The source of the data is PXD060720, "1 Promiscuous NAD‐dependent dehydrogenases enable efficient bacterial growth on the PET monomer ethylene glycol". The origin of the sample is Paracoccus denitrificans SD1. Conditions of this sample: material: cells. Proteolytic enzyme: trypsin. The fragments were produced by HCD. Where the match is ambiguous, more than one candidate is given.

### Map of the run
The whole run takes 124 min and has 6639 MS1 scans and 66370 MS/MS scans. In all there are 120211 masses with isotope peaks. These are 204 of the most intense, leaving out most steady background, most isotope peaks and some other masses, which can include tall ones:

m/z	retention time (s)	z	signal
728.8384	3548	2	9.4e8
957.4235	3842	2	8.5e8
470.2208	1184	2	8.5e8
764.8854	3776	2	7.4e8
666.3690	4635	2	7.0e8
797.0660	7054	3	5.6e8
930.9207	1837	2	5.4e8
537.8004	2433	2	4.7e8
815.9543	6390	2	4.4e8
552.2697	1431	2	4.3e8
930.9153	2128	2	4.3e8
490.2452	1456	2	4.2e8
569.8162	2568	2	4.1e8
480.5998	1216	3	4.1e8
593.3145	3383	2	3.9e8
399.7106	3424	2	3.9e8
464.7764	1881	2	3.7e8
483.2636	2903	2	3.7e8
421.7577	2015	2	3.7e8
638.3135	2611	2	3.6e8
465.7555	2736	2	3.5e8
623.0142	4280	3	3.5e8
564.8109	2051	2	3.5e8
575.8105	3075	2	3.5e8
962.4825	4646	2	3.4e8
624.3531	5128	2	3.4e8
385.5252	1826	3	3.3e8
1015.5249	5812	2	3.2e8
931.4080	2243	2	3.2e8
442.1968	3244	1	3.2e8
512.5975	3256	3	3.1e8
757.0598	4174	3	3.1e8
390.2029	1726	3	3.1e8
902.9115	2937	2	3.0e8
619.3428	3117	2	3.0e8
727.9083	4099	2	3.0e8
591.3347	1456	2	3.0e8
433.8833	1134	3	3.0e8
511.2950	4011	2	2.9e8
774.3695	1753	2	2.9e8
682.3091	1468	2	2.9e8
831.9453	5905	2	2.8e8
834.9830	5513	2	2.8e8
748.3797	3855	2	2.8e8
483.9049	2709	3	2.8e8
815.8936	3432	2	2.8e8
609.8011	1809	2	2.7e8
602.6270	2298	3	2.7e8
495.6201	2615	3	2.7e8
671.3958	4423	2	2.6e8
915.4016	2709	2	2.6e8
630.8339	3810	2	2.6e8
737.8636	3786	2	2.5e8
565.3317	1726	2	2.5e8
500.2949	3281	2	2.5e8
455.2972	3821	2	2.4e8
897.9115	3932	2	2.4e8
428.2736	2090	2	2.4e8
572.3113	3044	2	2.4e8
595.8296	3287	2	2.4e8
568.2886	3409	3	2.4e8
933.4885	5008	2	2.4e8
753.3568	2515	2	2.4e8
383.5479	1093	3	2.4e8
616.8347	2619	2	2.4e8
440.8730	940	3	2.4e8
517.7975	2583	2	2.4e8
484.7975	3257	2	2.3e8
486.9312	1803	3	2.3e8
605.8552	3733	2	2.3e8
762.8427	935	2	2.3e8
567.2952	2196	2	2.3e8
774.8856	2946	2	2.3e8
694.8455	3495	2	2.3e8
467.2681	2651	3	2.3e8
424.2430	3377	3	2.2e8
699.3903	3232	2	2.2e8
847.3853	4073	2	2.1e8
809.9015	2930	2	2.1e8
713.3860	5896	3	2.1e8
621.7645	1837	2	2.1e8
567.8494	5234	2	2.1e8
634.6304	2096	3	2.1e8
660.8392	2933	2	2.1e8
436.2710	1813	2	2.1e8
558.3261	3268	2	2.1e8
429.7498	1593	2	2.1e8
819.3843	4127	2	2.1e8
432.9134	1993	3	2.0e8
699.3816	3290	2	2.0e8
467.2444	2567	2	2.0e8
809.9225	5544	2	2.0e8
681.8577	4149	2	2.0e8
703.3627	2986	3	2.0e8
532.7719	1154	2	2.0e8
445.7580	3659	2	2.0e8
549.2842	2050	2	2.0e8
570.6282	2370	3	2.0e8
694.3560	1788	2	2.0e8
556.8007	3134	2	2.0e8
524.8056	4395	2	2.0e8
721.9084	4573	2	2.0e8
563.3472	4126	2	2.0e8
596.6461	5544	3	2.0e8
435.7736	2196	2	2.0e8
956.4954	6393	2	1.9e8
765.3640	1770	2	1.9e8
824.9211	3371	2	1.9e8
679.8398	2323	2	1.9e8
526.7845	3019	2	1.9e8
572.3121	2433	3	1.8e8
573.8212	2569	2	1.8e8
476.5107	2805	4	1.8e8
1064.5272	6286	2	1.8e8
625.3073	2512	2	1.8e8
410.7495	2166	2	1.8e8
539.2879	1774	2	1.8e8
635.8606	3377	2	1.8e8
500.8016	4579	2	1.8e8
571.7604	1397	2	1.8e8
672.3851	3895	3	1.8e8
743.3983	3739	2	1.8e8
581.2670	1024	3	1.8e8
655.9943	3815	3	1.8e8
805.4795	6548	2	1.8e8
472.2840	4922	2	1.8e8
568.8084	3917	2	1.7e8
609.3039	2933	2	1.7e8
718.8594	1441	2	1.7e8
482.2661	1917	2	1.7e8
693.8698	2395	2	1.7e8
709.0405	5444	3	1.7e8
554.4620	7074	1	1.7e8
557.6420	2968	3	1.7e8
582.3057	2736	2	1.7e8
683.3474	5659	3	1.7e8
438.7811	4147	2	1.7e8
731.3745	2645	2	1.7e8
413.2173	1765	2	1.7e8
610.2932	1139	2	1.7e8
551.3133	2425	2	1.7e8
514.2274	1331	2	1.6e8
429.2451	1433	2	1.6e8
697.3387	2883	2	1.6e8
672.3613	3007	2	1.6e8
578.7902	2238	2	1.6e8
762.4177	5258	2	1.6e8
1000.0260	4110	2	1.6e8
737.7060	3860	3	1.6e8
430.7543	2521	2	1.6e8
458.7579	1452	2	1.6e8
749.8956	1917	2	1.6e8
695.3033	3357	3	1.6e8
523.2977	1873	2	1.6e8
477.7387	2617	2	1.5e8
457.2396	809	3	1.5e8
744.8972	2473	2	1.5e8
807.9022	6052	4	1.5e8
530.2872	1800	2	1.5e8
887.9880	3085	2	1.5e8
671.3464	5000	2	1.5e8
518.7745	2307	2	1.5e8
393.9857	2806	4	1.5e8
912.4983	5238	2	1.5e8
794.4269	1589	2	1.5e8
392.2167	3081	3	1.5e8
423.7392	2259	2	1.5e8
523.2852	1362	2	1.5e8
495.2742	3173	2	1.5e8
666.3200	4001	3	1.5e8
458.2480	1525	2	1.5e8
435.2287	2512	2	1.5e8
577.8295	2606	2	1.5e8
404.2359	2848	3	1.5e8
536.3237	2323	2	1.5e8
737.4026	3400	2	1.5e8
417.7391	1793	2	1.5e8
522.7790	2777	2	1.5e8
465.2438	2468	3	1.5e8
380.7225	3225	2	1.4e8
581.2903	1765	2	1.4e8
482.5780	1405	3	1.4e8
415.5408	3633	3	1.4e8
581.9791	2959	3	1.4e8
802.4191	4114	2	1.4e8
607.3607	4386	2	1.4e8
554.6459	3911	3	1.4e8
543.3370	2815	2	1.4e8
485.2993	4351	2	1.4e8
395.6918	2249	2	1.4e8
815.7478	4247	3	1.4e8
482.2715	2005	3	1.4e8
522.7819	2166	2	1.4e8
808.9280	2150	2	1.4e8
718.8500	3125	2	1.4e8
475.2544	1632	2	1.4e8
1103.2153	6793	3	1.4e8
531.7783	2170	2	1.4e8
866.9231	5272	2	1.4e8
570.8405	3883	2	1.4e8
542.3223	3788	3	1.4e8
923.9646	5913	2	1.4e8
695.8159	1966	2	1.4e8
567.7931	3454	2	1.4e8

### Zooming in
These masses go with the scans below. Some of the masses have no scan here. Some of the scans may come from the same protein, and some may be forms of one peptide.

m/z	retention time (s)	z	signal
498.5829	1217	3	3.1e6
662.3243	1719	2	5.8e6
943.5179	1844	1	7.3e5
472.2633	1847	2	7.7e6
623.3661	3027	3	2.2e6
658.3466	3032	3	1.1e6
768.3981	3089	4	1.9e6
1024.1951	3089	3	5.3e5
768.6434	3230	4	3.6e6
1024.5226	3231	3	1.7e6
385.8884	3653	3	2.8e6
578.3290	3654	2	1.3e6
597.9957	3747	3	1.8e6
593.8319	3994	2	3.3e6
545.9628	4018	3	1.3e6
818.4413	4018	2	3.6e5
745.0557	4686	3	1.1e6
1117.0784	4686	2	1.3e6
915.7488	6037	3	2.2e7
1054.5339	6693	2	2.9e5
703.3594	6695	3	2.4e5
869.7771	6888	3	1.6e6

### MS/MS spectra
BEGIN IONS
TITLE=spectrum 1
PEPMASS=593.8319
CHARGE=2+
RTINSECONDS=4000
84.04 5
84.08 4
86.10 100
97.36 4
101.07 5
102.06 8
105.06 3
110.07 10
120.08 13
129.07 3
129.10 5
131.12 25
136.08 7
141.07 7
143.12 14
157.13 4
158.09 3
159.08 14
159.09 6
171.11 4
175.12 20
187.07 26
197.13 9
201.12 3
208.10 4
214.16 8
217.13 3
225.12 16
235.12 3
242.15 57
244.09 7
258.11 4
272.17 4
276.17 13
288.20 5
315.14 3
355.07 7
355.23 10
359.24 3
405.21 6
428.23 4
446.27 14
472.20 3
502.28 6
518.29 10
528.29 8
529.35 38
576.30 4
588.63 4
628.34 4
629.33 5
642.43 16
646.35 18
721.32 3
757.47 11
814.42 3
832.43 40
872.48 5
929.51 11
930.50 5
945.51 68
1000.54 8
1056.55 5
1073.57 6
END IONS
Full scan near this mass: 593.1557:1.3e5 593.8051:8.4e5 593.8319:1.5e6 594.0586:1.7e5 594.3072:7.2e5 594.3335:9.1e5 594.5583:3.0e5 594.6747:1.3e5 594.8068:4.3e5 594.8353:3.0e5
Fragment annotation: 175.12 is y(1) +R; 276.17 is y(2) +T; 405.21 is y(3) +E; 518.29 is y(4) +L; 646.35 is y(5) +Q; 832.43 is y(6) +W; 945.51 is y(7) +L; 1073.57 is y(8) +Q; 242.15 is b(2) +IQ; 355.23 is b(3) +L; 158.09 is y(1)-NH3; 628.34 is y(5)-H2O; 629.33 is y(5)-NH3; 814.42 is y(6)-H2O; 1056.55 is y(8)-NH3; 528.29 is y(8)-H2O++; 225.12 is b(2)-NH3; 214.16 is a(2); 315.14 is internal-WQ; 428.23 is internal-QLW; 84.04 is imm. E-H2O; 86.10 is imm. L/I; 101.07 is imm. Q; 102.06 is imm. E; 159.09 is imm. W
Rank 1: IQLWQLETR, very high
Source protein: Chaperone protein ClpB (clpB, A1AY35)

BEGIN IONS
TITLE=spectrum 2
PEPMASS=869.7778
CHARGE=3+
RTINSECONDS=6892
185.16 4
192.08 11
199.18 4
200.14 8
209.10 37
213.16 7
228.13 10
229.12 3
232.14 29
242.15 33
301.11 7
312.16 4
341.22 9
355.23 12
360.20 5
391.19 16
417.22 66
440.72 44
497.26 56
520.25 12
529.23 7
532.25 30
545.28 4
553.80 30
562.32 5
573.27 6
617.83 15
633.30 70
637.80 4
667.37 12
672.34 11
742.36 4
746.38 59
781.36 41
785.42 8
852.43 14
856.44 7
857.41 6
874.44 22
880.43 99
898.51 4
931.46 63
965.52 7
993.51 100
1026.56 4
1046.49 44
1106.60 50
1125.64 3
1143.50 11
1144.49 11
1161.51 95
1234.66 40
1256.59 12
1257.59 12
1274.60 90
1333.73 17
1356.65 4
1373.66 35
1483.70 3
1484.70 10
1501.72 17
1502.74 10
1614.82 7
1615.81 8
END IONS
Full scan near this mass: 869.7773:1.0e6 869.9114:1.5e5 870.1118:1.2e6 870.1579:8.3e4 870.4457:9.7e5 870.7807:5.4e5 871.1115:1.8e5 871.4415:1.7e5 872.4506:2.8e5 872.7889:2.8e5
Fragment annotation: 232.14 is y(2) +GR; 360.20 is y(3) +Q; 417.22 is y(4) +G; 532.25 is y(5) +D; 633.30 is y(6) +T; 746.38 is y(7) +L; 874.44 is y(8) +Q; 931.46 is y(9) +G; 1046.49 is y(10) +D; 1161.51 is y(11) +D; 1274.60 is y(12) +L; 637.80 is y(12)++; 1373.66 is y(13) +V; 1501.72 is y(14) +Q; 1614.82 is y(15) +L; 209.10 is b(2) +AH; 520.25 is b(5) +PDV; 781.36 is b(7) +FN; 391.19 is b(7)++; 880.43 is b(8) +V; 440.72 is b(8)++; 993.51 is b(9) +L; 497.26 is b(9)++; 1106.60 is b(10) +L; 553.80 is b(10)++; 1234.66 is b(11) +Q; 617.83 is b(11)++; 1333.73 is b(12) +V; 667.37 is b(12)++; 857.41 is y(8)-NH3; 1143.50 is y(11)-H2O; 1144.49 is y(11)-NH3; 1256.59 is y(12)-H2O; 1356.65 is y(13)-NH3; 1483.70 is y(14)-H2O; 1484.70 is y(14)-NH3; 742.36 is y(14)-H2O++; 852.43 is a(8); 965.52 is a(9); 185.16 is internal-VL-CO; 200.14 is internal-QV-CO; 213.16 is internal-VL; 228.13 is internal-QV; 229.12 is internal-LD; 242.15 is internal-LQ; 301.11 is internal-DGQ; 312.16 is internal-PDV; 341.22 is internal-LQV; 355.23 is internal-LLQ; 573.27 is internal-PDVFN; 672.34 is internal-PDVFNV; 1257.59 is y(12)-H2O iso1; 1615.81 is y(15) iso1
Rank 1: AHPDVFNVLLQVLDDGQLTDGQGR, very high
Source protein: Chaperone protein ClpB (clpB, A1AY35)

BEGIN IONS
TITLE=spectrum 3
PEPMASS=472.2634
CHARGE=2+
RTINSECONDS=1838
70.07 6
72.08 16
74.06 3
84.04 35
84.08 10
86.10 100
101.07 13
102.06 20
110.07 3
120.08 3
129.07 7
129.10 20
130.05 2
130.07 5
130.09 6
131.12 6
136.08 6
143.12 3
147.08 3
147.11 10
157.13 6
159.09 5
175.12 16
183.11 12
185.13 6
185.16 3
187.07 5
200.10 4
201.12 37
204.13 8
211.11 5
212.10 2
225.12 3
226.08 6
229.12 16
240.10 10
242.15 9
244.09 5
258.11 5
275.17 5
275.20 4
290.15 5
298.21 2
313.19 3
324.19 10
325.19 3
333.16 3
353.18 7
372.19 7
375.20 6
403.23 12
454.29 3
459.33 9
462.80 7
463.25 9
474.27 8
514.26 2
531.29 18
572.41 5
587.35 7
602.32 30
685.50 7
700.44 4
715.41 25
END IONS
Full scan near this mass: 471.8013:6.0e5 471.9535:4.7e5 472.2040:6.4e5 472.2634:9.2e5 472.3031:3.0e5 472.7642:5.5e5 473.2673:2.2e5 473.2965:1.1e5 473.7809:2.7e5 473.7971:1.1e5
Fragment annotation: 175.12 is y(1) +R; 290.15 is y(2) +D; 403.23 is y(3) +I; 531.29 is y(4) +Q; 602.32 is y(5) +A; 715.41 is y(6) +L; 229.12 is b(2) +EV; 514.26 is y(4)-NH3; 211.11 is b(2)-H2O; 324.19 is b(3)-H2O; 102.06 is a(1); 201.12 is a(2); 157.13 is internal-LA-CO; 185.13 is internal-LA; 200.10 is internal-AQ; 242.15 is internal-QI; 313.19 is internal-LAQ; 72.08 is imm. V; 84.04 is imm. E-H2O; 86.10 is imm. L/I; 101.07 is imm. Q
Rank 1: EVLAQIDR, very high
Source protein: Endoribonuclease L-PSP (Pden_3910, A1B8Y2)
Probably mixed in: QDILVAER [z=2] - 244.09 is b(2); 375.20 is y(3); 474.27 is y(4); 587.35 is y(5); 700.44 is y(6)

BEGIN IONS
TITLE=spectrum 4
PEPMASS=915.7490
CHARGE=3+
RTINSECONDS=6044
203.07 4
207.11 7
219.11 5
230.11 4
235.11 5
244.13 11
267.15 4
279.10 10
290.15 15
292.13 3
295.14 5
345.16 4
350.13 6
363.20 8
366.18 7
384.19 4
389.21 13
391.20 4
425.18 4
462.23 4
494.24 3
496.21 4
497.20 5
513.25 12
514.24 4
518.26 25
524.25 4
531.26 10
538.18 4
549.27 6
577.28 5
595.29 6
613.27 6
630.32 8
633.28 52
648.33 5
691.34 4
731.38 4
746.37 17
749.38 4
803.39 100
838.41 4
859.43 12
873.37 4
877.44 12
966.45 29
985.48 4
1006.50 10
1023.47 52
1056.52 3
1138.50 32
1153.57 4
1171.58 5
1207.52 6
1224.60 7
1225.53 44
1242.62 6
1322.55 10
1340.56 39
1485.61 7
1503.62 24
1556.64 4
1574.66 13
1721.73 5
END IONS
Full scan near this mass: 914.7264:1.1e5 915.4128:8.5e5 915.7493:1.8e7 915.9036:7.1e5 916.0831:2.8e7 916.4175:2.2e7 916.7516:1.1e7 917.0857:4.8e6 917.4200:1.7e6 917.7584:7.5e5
Fragment annotation: none made
Rank 1: no confident match

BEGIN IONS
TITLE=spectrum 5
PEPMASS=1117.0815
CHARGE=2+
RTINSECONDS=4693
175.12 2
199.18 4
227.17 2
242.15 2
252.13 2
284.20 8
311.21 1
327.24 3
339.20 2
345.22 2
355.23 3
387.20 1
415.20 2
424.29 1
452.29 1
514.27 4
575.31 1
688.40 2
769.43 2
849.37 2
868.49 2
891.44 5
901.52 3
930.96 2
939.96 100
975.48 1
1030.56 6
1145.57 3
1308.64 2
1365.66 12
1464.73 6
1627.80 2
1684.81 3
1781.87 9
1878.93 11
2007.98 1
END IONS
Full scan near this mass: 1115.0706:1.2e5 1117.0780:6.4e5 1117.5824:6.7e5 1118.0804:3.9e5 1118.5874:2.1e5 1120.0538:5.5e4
Fragment annotation: 175.12 is y(1) +R; 345.22 is y(3) +AV; 575.31 is y(5) +TE; 688.40 is y(6) +L; 901.52 is y(9) +GGV; 1030.56 is y(10) +E; 1145.57 is y(11) +D; 1308.64 is y(12) +Y; 1365.66 is y(13) +G; 1464.73 is y(14) +V; 1627.80 is y(15) +Y; 1684.81 is y(16) +G; 1781.87 is y(17) +P; 891.44 is y(17)++; 1878.93 is y(18) +P; 939.96 is y(18)++; 975.48 is y(19)++ +A; 227.17 is b(2) +LI; 284.20 is b(3) +G; 355.23 is b(4) +A; 452.29 is b(5) +P; 769.43 is b(8) +PGY; 868.49 is b(9) +V; 930.96 is y(18)-H2O++; 199.18 is a(2); 327.24 is a(4); 424.29 is a(5); 242.15 is internal-IGA; 252.13 is internal-PPG; 339.20 is internal-IGAP; 415.20 is internal-PPGY; 514.27 is internal-PPGYV
Rank 1: LIGAPPGYVGYDEGGVLTEAVR, very high
Source protein: Chaperone protein ClpB (clpB, A1AY35)

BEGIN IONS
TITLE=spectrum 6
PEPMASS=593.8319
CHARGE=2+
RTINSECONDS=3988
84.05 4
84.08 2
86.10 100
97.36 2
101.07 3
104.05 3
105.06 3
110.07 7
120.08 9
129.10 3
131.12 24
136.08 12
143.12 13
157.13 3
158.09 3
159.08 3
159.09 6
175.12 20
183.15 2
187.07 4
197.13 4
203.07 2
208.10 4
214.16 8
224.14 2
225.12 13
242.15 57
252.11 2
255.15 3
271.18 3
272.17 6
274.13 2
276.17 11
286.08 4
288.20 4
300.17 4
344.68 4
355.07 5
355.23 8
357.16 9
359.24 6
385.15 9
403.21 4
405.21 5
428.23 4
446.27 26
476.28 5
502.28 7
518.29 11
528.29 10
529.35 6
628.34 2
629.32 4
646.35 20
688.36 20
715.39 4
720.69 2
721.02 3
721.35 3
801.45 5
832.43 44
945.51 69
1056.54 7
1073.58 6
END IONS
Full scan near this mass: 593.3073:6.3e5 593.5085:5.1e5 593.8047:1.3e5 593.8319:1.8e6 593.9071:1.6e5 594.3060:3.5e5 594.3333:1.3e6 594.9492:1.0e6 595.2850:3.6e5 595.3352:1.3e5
The same precursor as scan 1 and at about the same time. Shared peaks include scan 1's y(1), y(2), y(3), y(4), y(5), y(6), y(7) and y(8).
Fragment annotation: 175.12 is y(1) +R; 276.17 is y(2) +T; 405.21 is y(3) +E; 518.29 is y(4) +L; 646.35 is y(5) +Q; 832.43 is y(6) +W; 945.51 is y(7) +L; 1073.58 is y(8) +Q; 242.15 is b(2) +IQ; 355.23 is b(3) +L; 158.09 is y(1)-NH3; 628.34 is y(5)-H2O; 629.32 is y(5)-NH3; 1056.54 is y(8)-NH3; 528.29 is y(8)-H2O++; 224.14 is b(2)-H2O; 225.12 is b(2)-NH3; 214.16 is a(2); 272.17 is internal-LW-CO; 300.17 is internal-LW; 428.23 is internal-QLW; 84.05 is imm. E-H2O; 86.10 is imm. L/I; 101.07 is imm. Q; 159.09 is imm. W
Rank 1: IQLWQLETR, very high
Source protein: Chaperone protein ClpB (clpB, A1AY35)

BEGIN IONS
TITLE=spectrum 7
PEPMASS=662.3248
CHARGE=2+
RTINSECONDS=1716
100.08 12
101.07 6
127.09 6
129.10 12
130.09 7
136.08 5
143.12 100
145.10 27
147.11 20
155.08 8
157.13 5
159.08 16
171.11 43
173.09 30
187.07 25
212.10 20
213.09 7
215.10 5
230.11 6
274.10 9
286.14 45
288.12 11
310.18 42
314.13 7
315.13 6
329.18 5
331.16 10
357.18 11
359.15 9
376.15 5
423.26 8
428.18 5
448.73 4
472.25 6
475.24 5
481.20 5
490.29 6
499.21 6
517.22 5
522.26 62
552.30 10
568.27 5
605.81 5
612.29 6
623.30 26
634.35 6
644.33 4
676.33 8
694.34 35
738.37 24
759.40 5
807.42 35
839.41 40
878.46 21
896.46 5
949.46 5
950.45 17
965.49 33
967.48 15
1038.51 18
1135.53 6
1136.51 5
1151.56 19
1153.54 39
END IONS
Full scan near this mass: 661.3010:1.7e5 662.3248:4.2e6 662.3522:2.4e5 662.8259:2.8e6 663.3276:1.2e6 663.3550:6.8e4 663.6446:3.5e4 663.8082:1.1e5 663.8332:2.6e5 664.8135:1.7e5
Fragment annotation: 147.11 is y(1) +K; 310.18 is y(2) +Y; 522.26 is y(4) +PD; 623.30 is y(5) +T; 694.34 is y(6) +A; 807.42 is y(7) +L; 878.46 is y(8) +A; 965.49 is y(9) +S; 1151.56 is y(11) +GE; 173.09 is b(2) +AT; 230.11 is b(3) +G; 359.15 is b(4) +E; 517.22 is b(6) +SA; 129.10 is y(1)-H2O; 130.09 is y(1)-NH3; 676.33 is y(6)-H2O; 155.08 is b(2)-H2O; 212.10 is b(3)-H2O; 428.18 is b(5)-H2O; 499.21 is b(6)-H2O; 145.10 is a(2); 331.16 is a(4); 159.08 is internal-TG; 187.07 is internal-GE; 213.09 is internal-PD; 274.10 is internal-GES; 288.12 is internal-TGE; 314.13 is internal-TPD; 376.15 is internal-PDY; 136.08 is imm. Y
Rank 1: ATGESALATPDYK, very high
Source protein: Endoribonuclease L-PSP (Pden_3910, A1B8Y2)

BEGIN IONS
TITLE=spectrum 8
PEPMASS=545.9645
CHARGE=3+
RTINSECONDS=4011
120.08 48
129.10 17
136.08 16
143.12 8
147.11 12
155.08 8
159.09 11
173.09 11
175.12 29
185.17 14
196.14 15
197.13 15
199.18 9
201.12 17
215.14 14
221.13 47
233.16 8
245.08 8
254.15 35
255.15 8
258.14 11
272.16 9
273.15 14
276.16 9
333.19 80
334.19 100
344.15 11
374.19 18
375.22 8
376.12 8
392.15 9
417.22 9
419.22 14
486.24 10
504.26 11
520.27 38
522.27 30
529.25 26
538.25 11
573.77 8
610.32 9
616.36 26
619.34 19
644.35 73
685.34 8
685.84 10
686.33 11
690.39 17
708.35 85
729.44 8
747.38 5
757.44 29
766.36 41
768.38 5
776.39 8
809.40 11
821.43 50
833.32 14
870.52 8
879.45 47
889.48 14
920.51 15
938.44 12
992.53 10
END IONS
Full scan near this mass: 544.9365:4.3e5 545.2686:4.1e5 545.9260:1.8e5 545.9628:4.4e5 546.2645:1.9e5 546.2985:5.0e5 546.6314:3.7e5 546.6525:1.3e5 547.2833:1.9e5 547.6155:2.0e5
Fragment annotation: 147.11 is y(1) +K; 276.16 is y(2) +E; 375.22 is y(3) +V; 504.26 is y(4) +E; 766.36 is y(6) +FD; 879.45 is y(7) +L; 992.53 is y(8) +I; 417.22 is b(3) +RPY; 273.15 is b(4)++ +Q; 644.35 is b(5) +V; 757.44 is b(6) +I; 870.52 is b(7) +L; 129.10 is y(1)-H2O; 258.14 is y(2)-H2O; 616.36 is a(5); 729.44 is a(6); 344.15 is internal-DEV; 392.15 is internal-FDE; 120.08 is imm. F; 136.08 is imm. Y
Rank 1: RPYQVILFDEVEK, very high
Source protein: Chaperone protein ClpB (clpB, A1AY35)

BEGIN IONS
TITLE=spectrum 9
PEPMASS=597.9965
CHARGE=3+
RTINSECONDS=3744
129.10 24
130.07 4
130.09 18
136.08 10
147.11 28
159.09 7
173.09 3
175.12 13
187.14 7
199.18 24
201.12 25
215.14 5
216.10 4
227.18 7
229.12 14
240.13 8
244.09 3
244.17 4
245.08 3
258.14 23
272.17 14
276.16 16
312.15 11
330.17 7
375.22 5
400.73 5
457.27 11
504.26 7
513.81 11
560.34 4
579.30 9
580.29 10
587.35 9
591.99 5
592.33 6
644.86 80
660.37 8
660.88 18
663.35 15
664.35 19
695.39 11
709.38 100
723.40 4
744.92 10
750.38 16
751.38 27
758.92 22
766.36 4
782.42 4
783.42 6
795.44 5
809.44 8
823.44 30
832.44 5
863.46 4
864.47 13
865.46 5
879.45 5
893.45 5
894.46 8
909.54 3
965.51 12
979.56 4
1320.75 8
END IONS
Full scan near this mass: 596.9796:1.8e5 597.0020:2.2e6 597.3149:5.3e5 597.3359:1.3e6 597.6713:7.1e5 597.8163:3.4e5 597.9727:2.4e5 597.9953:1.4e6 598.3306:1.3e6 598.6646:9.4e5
Relative to scan 8, this peptide measures about 156.10 Da heavier. Recurring here: that scan's y(1), y(2), y(3), y(4), y(6) and y(7).
Fragment annotation: 147.11 is y(1) +K; 276.16 is y(2) +E; 375.22 is y(3) +V; 504.26 is y(4) +E; 766.36 is y(6) +FD; 879.45 is y(7) +L; 400.73 is b(6)++; 457.27 is b(7)++ +I; 513.81 is b(8)++ +L; 587.35 is b(9)++ +F; 644.86 is b(10)++ +D; 709.38 is b(11)++ +E; 758.92 is b(12)++ +V; 823.44 is b(13)++ +E; 129.10 is y(1)-H2O; 130.09 is y(1)-NH3; 258.14 is y(2)-H2O; 809.44 is y(13)-H2O++; 783.42 is b(6)-NH3; 591.99 is parent-H2O+++; 592.33 is parent-NH3+++; 199.18 is internal-IL-CO; 201.12 is internal-EV-CO; 227.18 is internal-IL; 229.12 is internal-EV; 245.08 is internal-DE; 136.08 is imm. Y
Rank 1: RRPYQVILFDEVEK, very high
Source protein: Chaperone protein ClpB (clpB, A1AY35)

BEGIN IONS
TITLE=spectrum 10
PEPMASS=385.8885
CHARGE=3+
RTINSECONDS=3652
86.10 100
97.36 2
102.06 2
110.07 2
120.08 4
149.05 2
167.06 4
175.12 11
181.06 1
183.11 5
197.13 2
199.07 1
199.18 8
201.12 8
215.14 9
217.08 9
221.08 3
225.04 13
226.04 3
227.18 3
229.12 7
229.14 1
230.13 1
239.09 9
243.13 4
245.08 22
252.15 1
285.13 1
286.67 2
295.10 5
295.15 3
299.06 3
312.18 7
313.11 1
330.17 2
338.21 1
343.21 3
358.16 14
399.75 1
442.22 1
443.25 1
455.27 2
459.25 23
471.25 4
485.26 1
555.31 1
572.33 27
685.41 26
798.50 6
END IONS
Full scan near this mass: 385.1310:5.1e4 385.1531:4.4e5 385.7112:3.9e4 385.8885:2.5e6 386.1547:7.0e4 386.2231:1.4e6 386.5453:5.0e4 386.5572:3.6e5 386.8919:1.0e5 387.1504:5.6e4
Fragment annotation: 175.12 is y(1) +R; 312.18 is y(2) +H; 459.25 is y(3) +F; 230.13 is y(3)++; 572.33 is y(4) +I; 286.67 is y(4)++; 685.41 is y(5) +I; 343.21 is y(5)++; 798.50 is y(6) +I; 399.75 is y(6)++; 229.12 is b(2) +LD; 358.16 is b(3) +E; 471.25 is b(4) +I; 295.15 is y(2)-NH3; 442.22 is y(3)-NH3; 555.31 is y(4)-NH3; 455.27 is y(7)-H2O++; 201.12 is a(2); 330.17 is a(3); 443.25 is a(4); 199.18 is internal-II-CO; 215.14 is internal-EI-CO; 217.08 is internal-DE-CO; 227.18 is internal-II; 243.13 is internal-EI; 245.08 is internal-DE; 285.13 is internal-FH; 86.10 is imm. L/I; 102.06 is imm. E; 110.07 is imm. H; 120.08 is imm. F
Rank 1: LDEIIIFHR, very high
Source protein: Chaperone protein ClpB (clpB, A1AY35)

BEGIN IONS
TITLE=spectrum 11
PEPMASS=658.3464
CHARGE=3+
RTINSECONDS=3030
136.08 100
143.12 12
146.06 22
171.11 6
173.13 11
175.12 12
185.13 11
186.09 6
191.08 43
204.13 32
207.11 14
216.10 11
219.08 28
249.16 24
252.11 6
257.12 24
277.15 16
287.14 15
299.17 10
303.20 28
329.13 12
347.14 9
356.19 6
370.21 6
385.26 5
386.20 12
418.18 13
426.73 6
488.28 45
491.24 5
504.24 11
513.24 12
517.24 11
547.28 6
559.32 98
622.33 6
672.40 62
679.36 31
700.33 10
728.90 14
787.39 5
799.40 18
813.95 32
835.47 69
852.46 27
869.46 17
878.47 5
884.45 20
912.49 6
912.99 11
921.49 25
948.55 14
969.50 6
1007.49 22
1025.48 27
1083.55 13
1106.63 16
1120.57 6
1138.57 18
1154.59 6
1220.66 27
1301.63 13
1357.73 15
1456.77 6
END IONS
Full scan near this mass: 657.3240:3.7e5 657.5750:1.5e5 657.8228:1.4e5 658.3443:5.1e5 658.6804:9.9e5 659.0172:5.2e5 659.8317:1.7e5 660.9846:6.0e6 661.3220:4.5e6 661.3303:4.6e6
Fragment annotation: 204.13 is y(2) +GK; 303.20 is y(3) +V; 488.28 is y(5) +GQ; 559.32 is y(6) +A; 672.40 is y(7) +L; 835.47 is y(8) +Y; 948.55 is y(9) +I; 1106.63 is y(11) +GT; 1220.66 is y(12) +N; 1357.73 is y(13) +H; 679.36 is y(13)++; 728.90 is y(14)++ +V; 813.95 is y(16)++ +AV; 921.49 is y(18)++ +SQ; 219.08 is b(2) +MS; 347.14 is b(3) +Q; 418.18 is b(4) +A; 517.24 is b(5) +V; 1025.48 is b(10); 513.24 is b(10)++; 1138.57 is b(11) +I; 1301.63 is b(12) +Y; 869.46 is y(17)-NH3++; 912.49 is y(18)-H2O++; 912.99 is y(18)-NH3++; 329.13 is b(3)-H2O; 504.24 is b(10)-H2O++; 1120.57 is b(11)-H2O; 191.08 is a(2); 143.12 is internal-AV-CO; 171.11 is internal-AV; 185.13 is internal-LA; 186.09 is internal-GQ; 216.10 is internal-SQ; 249.16 is internal-IY-CO; 252.11 is internal-HN; 257.12 is internal-AGQ; 277.15 is internal-IY; 287.14 is internal-SQA; 299.17 is internal-QAV; 356.19 is internal-AGQV; 370.21 is internal-LAGQ; 386.20 is internal-SQAV; 136.08 is imm. Y
Rank 1: MSQAVVHNGTIYLAGQVGK, very high
Source protein: Endoribonuclease L-PSP (Pden_3910, A1B8Y2)

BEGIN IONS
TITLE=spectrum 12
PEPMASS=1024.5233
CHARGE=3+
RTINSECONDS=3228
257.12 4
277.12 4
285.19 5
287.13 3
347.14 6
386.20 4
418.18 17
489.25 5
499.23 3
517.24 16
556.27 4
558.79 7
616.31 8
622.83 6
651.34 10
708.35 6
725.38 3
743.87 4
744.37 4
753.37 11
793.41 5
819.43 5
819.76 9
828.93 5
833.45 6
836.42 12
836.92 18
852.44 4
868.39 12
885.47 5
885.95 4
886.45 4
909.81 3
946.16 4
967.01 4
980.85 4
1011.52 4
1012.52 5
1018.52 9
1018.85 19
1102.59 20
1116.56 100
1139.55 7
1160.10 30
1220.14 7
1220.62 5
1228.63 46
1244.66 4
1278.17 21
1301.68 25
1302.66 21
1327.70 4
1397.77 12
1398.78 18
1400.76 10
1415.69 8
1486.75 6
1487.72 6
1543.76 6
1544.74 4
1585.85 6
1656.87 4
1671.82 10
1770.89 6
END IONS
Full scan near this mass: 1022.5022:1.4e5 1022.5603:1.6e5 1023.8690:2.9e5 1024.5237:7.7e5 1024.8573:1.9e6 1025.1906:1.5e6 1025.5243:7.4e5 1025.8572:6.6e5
Compared with scan 11, the neutral mass is about 1098.53 Da heavier. Shared peaks include that scan's b(3), b(4) and b(5). Shifted by that mass, divided by the ion's charge: scan 11's y(13)++ to 1228.63 (y(23)++ here), y(14)++ to 1278.17 (y(24)++ here).
Fragment annotation: 833.45 is y(7); 1116.56 is y(10) +PGE; 558.79 is y(10)++; 1244.66 is y(11) +K; 622.83 is y(11)++; 1301.68 is y(12) +G; 651.34 is y(12)++; 1400.76 is y(13) +V; 1585.85 is y(15) +GQ; 793.41 is y(15)++; 1656.87 is y(16) +A; 828.93 is y(16)++; 885.47 is y(17)++ +L; 967.01 is y(18)++ +Y; 1102.59 is y(21)++ +GTI; 1160.10 is y(22)++ +N[Deamidated]; 1228.63 is y(23)++ +H; 1278.17 is y(24)++ +V; 1327.70 is y(25)++ +V; 980.85 is y(28)+++ +SQA; 347.14 is b(3) +MSQ; 418.18 is b(4) +A; 517.24 is b(5) +V; 616.31 is b(6) +V; 753.37 is b(7) +H; 868.39 is b(8) +N[Deamidated]; 1139.55 is b(11) +GTI; 1415.69 is b(13) +YL; 708.35 is b(13)++; 1486.75 is b(14) +A; 743.87 is b(14)++; 1543.76 is b(15) +G; 1671.82 is b(16) +Q; 836.42 is b(16)++; 1770.89 is b(17) +V; 885.95 is b(17)++; 499.23 is b(5)-H2O; 489.25 is a(5); 725.38 is a(7); 1018.52 is parent-H2O+++; 1018.85 is parent-NH3+++; 257.12 is internal-QQ; 285.19 is internal-VGK; 287.13 is internal-SQA; 386.20 is internal-SQAV; 744.37 is b(14)++ iso1; 836.92 is b(16)++ iso1; 886.45 is b(17)++ iso1
Rank 1: MSQAVVHN[Deamidated]GTIYLAGQVGKPGETVTQQTR, very high
Source protein: Endoribonuclease L-PSP (Pden_3910, A1B8Y2)

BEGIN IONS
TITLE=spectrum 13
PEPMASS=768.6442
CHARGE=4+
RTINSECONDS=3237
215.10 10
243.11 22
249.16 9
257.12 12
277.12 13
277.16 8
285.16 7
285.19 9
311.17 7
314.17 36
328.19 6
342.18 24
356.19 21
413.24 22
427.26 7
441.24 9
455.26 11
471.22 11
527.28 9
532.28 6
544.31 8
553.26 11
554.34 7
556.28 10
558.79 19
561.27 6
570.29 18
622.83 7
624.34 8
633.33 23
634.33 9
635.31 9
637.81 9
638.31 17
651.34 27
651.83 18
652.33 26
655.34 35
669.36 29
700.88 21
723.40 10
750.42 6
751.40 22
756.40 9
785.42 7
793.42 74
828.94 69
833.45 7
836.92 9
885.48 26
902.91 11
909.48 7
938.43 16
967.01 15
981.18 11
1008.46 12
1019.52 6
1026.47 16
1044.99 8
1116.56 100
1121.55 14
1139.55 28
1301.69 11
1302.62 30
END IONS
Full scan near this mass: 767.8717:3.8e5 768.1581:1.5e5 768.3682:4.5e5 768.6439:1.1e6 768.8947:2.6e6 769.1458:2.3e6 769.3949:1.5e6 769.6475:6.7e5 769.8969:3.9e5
The same neutral mass as scan 12, at another charge and at about the same time. Recurring here: that scan's y(10)++, y(11)++, y(12), y(12)++, y(15)++, y(16)++, y(17)++ and y(18)++.
Fragment annotation: 532.28 is y(4); 633.33 is y(5) +T; 833.45 is y(7) +TV; 1019.52 is y(9) +GE; 1116.56 is y(10) +P; 558.79 is y(10)++; 622.83 is y(11)++ +K; 1301.69 is y(12) +G; 651.34 is y(12)++; 700.88 is y(13)++ +V; 793.42 is y(15)++ +GQ; 828.94 is y(16)++ +A; 885.48 is y(17)++ +L; 967.01 is y(18)++ +Y; 1026.47 is b(10); 1139.55 is b(11) +I; 1302.62 is b(12) +Y; 756.40 is y(14)-NH3++; 1008.46 is b(10)-H2O; 1121.55 is b(11)-H2O; 561.27 is b(11)-H2O++; 249.16 is internal-IY-CO; 257.12 is internal-QQ; 277.16 is internal-IY; 285.16 is internal-GQV; 285.19 is internal-VGK; 342.18 is internal-GQVG; 356.19 is internal-AGQV
Rank 1: MSQAVVHN[Deamidated]GTIYLAGQVGKPGETVTQQTR, moderate
Source protein: Endoribonuclease L-PSP (Pden_3910, A1B8Y2), if the peptide is right

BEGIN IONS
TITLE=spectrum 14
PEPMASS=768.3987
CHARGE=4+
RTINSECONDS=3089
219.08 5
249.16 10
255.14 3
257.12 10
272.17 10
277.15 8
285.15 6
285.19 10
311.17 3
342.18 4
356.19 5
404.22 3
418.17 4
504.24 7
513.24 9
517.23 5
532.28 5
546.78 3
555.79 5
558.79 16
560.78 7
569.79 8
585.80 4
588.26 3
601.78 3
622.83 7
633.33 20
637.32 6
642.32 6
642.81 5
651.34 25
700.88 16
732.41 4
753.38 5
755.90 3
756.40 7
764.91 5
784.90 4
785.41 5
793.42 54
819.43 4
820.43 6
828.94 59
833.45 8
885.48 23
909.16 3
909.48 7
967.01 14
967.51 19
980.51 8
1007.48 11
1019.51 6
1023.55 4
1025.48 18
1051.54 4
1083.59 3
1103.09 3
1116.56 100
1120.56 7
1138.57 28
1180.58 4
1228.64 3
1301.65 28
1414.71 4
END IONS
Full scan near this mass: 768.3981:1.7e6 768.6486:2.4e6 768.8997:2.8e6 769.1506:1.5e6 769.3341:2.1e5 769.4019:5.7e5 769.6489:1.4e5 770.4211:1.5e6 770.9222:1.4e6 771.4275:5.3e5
Relative to scan 12, the neutral mass is about 0.98 Da lighter. The peaks in common include that scan's y(10), y(10)++, y(11)++, y(12)++, y(15)++, y(16)++, y(17)++ and y(18)++. Shifted by that mass, divided by the ion's charge: scan 12's b(11) to 1138.57, b(13) to 1414.71, y(28)+++ to 980.51.
Fragment annotation: 532.28 is y(4); 633.33 is y(5) +T; 833.45 is y(7) +TV; 1019.51 is y(9) +GE; 1116.56 is y(10) +P; 558.79 is y(10)++; 622.83 is y(11)++ +K; 651.34 is y(12)++ +G; 700.88 is y(13)++ +V; 764.91 is y(14)++ +Q; 793.42 is y(15)++ +G; 828.94 is y(16)++ +A; 885.48 is y(17)++ +L; 967.01 is y(18)++ +Y; 1023.55 is y(19)++ +I; 980.51 is y(28)+++; 219.08 is b(2) +MS; 418.17 is b(4) +QA; 753.38 is b(7) +VVH; 1025.48 is b(10) +NGT; 513.24 is b(10)++; 1138.57 is b(11) +I; 569.79 is b(11)++; 1414.71 is b(13) +YL; 755.90 is y(14)-H2O++; 756.40 is y(14)-NH3++; 784.90 is y(15)-NH3++; 820.43 is y(16)-NH3++; 1007.48 is b(10)-H2O; 504.24 is b(10)-H2O++; 1120.56 is b(11)-H2O; 560.78 is b(11)-H2O++; 249.16 is internal-IY-CO; 257.12 is internal-QQ; 277.15 is internal-IY; 285.15 is internal-GQV; 285.19 is internal-VGK; 342.18 is internal-GQVG; 356.19 is internal-AGQV; 785.41 is y(15)-NH3++ iso1; 967.51 is y(18)++ iso1
Rank 1: MSQAVVHNGTIYLAGQVGKPGETVTQQTR, very high
Source protein: Endoribonuclease L-PSP (Pden_3910, A1B8Y2)

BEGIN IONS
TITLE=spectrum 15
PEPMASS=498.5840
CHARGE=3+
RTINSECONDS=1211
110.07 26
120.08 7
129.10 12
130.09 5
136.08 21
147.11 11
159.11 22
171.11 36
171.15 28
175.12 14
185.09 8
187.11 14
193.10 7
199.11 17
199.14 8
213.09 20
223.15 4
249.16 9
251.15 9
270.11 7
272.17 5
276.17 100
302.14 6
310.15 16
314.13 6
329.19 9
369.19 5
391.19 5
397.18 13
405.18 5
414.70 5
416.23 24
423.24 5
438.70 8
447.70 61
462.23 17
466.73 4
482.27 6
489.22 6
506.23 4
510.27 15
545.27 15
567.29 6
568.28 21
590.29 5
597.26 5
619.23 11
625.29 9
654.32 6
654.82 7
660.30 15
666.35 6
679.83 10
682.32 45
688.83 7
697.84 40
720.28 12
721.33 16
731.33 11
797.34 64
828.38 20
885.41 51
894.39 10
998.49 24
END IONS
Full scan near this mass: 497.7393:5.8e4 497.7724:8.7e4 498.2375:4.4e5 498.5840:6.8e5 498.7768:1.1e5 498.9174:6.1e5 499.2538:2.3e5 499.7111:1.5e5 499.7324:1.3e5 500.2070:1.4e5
Fragment annotation: 175.12 is y(1) +R; 272.17 is y(2) +P; 329.19 is y(3) +G; 416.23 is y(4) +S; 545.27 is y(5) +E; 660.30 is y(6) +D; 731.33 is y(7) +A; 828.38 is y(8) +P; 414.70 is y(8)++; 885.41 is y(9) +G; 998.49 is y(10) +L; 568.28 is y(11)++ +H; 654.32 is y(13)++ +TA; 697.84 is y(14)++ +S; 187.11 is b(2) +VS; 666.35 is b(7); 688.83 is y(14)-H2O++; 159.11 is a(2); 310.15 is internal-TAH; 397.18 is internal-STAH; 423.24 is internal-TAHL; 110.07 is imm. H
Rank 1: VSTAHLGPADESGPR, very high
Source protein: Chaperone protein ClpB (clpB, A1AY35)

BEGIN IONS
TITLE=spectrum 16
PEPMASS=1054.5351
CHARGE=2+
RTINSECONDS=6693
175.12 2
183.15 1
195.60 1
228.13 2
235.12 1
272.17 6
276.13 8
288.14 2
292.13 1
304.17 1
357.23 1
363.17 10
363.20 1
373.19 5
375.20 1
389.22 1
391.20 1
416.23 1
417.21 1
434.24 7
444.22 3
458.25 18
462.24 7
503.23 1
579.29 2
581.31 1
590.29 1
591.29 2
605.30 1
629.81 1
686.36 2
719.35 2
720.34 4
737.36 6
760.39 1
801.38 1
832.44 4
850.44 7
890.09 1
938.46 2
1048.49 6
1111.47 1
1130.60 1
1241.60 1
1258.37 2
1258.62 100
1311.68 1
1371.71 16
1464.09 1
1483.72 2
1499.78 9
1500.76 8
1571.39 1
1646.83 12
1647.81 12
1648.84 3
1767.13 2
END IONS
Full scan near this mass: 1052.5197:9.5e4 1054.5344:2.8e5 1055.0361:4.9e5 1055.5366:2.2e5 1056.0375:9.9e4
Fragment annotation: 175.12 is y(1) +R; 272.17 is y(2) +P; 458.25 is y(3) +W; 720.34 is y(5) +FD; 1048.49 is y(8) +AQE; 1258.62 is y(10) +PI; 629.81 is y(10)++; 1371.71 is y(11) +I; 686.36 is y(11)++; 1646.83 is y(13) +FQ; 363.17 is b(4); 462.24 is b(5) +V; 737.36 is b(7) +FQ; 850.44 is b(8) +I; 1241.60 is y(10)-NH3; 288.14 is b(3)-H2O; 444.22 is b(5)-H2O; 591.29 is b(6)-H2O; 719.35 is b(7)-H2O; 832.44 is b(8)-H2O; 434.24 is a(5); 276.13 is internal-FQ; 292.13 is internal-SFG; 304.17 is internal-FGV; 375.20 is internal-VFQ; 389.22 is internal-FQI; 391.20 is internal-SFGV
Rank 1: ASFGVFQIPIAQEFDWPR, very high
Source protein: Major facilitator superfamily MFS_1 (Pden_2770, A1B5R0)

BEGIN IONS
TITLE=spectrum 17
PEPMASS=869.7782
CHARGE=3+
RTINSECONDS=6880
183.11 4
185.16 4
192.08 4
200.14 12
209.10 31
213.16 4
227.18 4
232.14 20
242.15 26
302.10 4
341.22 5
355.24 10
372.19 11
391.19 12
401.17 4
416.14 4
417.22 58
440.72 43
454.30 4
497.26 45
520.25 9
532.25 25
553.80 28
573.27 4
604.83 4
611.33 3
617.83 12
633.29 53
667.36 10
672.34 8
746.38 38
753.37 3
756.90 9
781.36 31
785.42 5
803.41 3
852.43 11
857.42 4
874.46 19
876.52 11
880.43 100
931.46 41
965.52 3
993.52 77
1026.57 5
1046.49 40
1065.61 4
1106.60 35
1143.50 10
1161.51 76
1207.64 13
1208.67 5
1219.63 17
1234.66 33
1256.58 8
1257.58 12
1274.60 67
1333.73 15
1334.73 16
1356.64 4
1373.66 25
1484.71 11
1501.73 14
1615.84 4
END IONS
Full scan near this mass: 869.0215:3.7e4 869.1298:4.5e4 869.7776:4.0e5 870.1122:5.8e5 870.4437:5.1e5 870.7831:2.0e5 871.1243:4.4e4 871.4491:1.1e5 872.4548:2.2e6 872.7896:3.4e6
Same precursor as scan 2 and at about the same time. Shared peaks include that scan's y(6), y(7), y(9), y(10), y(11), y(12), y(13) and y(14).
Fragment annotation: 232.14 is y(2) +GR; 417.22 is y(4) +GQ; 532.25 is y(5) +D; 633.29 is y(6) +T; 746.38 is y(7) +L; 931.46 is y(9) +GQ; 1046.49 is y(10) +D; 1161.51 is y(11) +D; 1274.60 is y(12) +L; 1373.66 is y(13) +V; 1501.73 is y(14) +Q; 209.10 is b(2) +AH; 520.25 is b(5) +PDV; 781.36 is b(7) +FN; 391.19 is b(7)++; 880.43 is b(8) +V; 440.72 is b(8)++; 993.52 is b(9) +L; 497.26 is b(9)++; 1106.60 is b(10) +L; 553.80 is b(10)++; 1234.66 is b(11) +Q; 617.83 is b(11)++; 1333.73 is b(12) +V; 1143.50 is y(11)-H2O; 1256.58 is y(12)-H2O; 1257.58 is y(12)-NH3; 1356.64 is y(13)-NH3; 753.37 is a(7); 965.52 is a(9); 185.16 is internal-VL-CO; 213.16 is internal-VL; 227.18 is internal-LL; 242.15 is internal-LQ; 341.22 is internal-LQV; 355.24 is internal-LLQ; 401.17 is internal-LDDG; 416.14 is internal-DDGQ; 454.30 is internal-VLLQ; 573.27 is internal-PDVFN; 672.34 is internal-PDVFNV; 1334.73 is b(12) iso1
Rank 1: AHPDVFNVLLQVLDDGQLTDGQGR, very high
Source protein: Chaperone protein ClpB (clpB, A1AY35)

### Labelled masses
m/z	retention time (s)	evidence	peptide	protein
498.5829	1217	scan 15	VSTAHLGPADESGPR	clpB
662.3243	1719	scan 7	ATGESALATPDYK	Endoribonuclease L-PSP (A1B8Y2)
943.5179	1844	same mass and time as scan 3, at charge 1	EVLAQIDR	Endoribonuclease L-PSP (A1B8Y2)
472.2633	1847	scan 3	EVLAQIDR	Endoribonuclease L-PSP (A1B8Y2)
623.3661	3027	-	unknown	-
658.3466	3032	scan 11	MSQAVVHNGTIYLAGQVGK	Endoribonuclease L-PSP (A1B8Y2)
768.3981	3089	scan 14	MSQAVVHNGTIYLAGQVGKPGETVTQQTR	Endoribonuclease L-PSP (A1B8Y2)
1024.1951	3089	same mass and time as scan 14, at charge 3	MSQAVVHNGTIYLAGQVGKPGETVTQQTR	Endoribonuclease L-PSP (A1B8Y2)
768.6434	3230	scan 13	MSQAVVHN[Deamidated]GTIYLAGQVGKPGETVTQQTR (uncertain)	Endoribonuclease L-PSP (A1B8Y2), if the peptide is right
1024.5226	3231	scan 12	MSQAVVHN[Deamidated]GTIYLAGQVGKPGETVTQQTR	Endoribonuclease L-PSP (A1B8Y2)
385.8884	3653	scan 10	LDEIIIFHR	clpB
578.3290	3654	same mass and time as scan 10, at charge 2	LDEIIIFHR	clpB
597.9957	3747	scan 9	RRPYQVILFDEVEK	clpB
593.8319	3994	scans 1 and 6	IQLWQLETR	clpB
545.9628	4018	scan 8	RPYQVILFDEVEK	clpB
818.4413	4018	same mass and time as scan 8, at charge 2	RPYQVILFDEVEK	clpB
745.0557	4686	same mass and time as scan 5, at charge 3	LIGAPPGYVGYDEGGVLTEAVR	clpB
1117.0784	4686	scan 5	LIGAPPGYVGYDEGGVLTEAVR	clpB
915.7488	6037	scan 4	unknown	-
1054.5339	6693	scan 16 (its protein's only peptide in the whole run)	ASFGVFQIPIAQEFDWPR	Major facilitator superfamily MFS_1 (A1B5R0) (rests on one peptide)
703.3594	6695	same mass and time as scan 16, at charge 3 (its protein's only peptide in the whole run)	ASFGVFQIPIAQEFDWPR	Major facilitator superfamily MFS_1 (A1B5R0) (rests on one peptide)
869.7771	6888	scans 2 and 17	AHPDVFNVLLQVLDDGQLTDGQGR	clpB

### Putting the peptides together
- Scans 1, 2, 5, 6, 8, 9, 10, 15 and 17: 7 peptides of Chaperone protein ClpB (clpB, A1AY35). These scans cover residues 644-703, 755-763, 775-783 and 857-871 of its 875 residues.
- Scans 3, 7, 11, 12 and 14: 4 peptides of Endoribonuclease L-PSP (Pden_3910, A1B8Y2). These scans cover residues 13-49 and 94-106 of its 116 residues. Scan 13 may belong here too.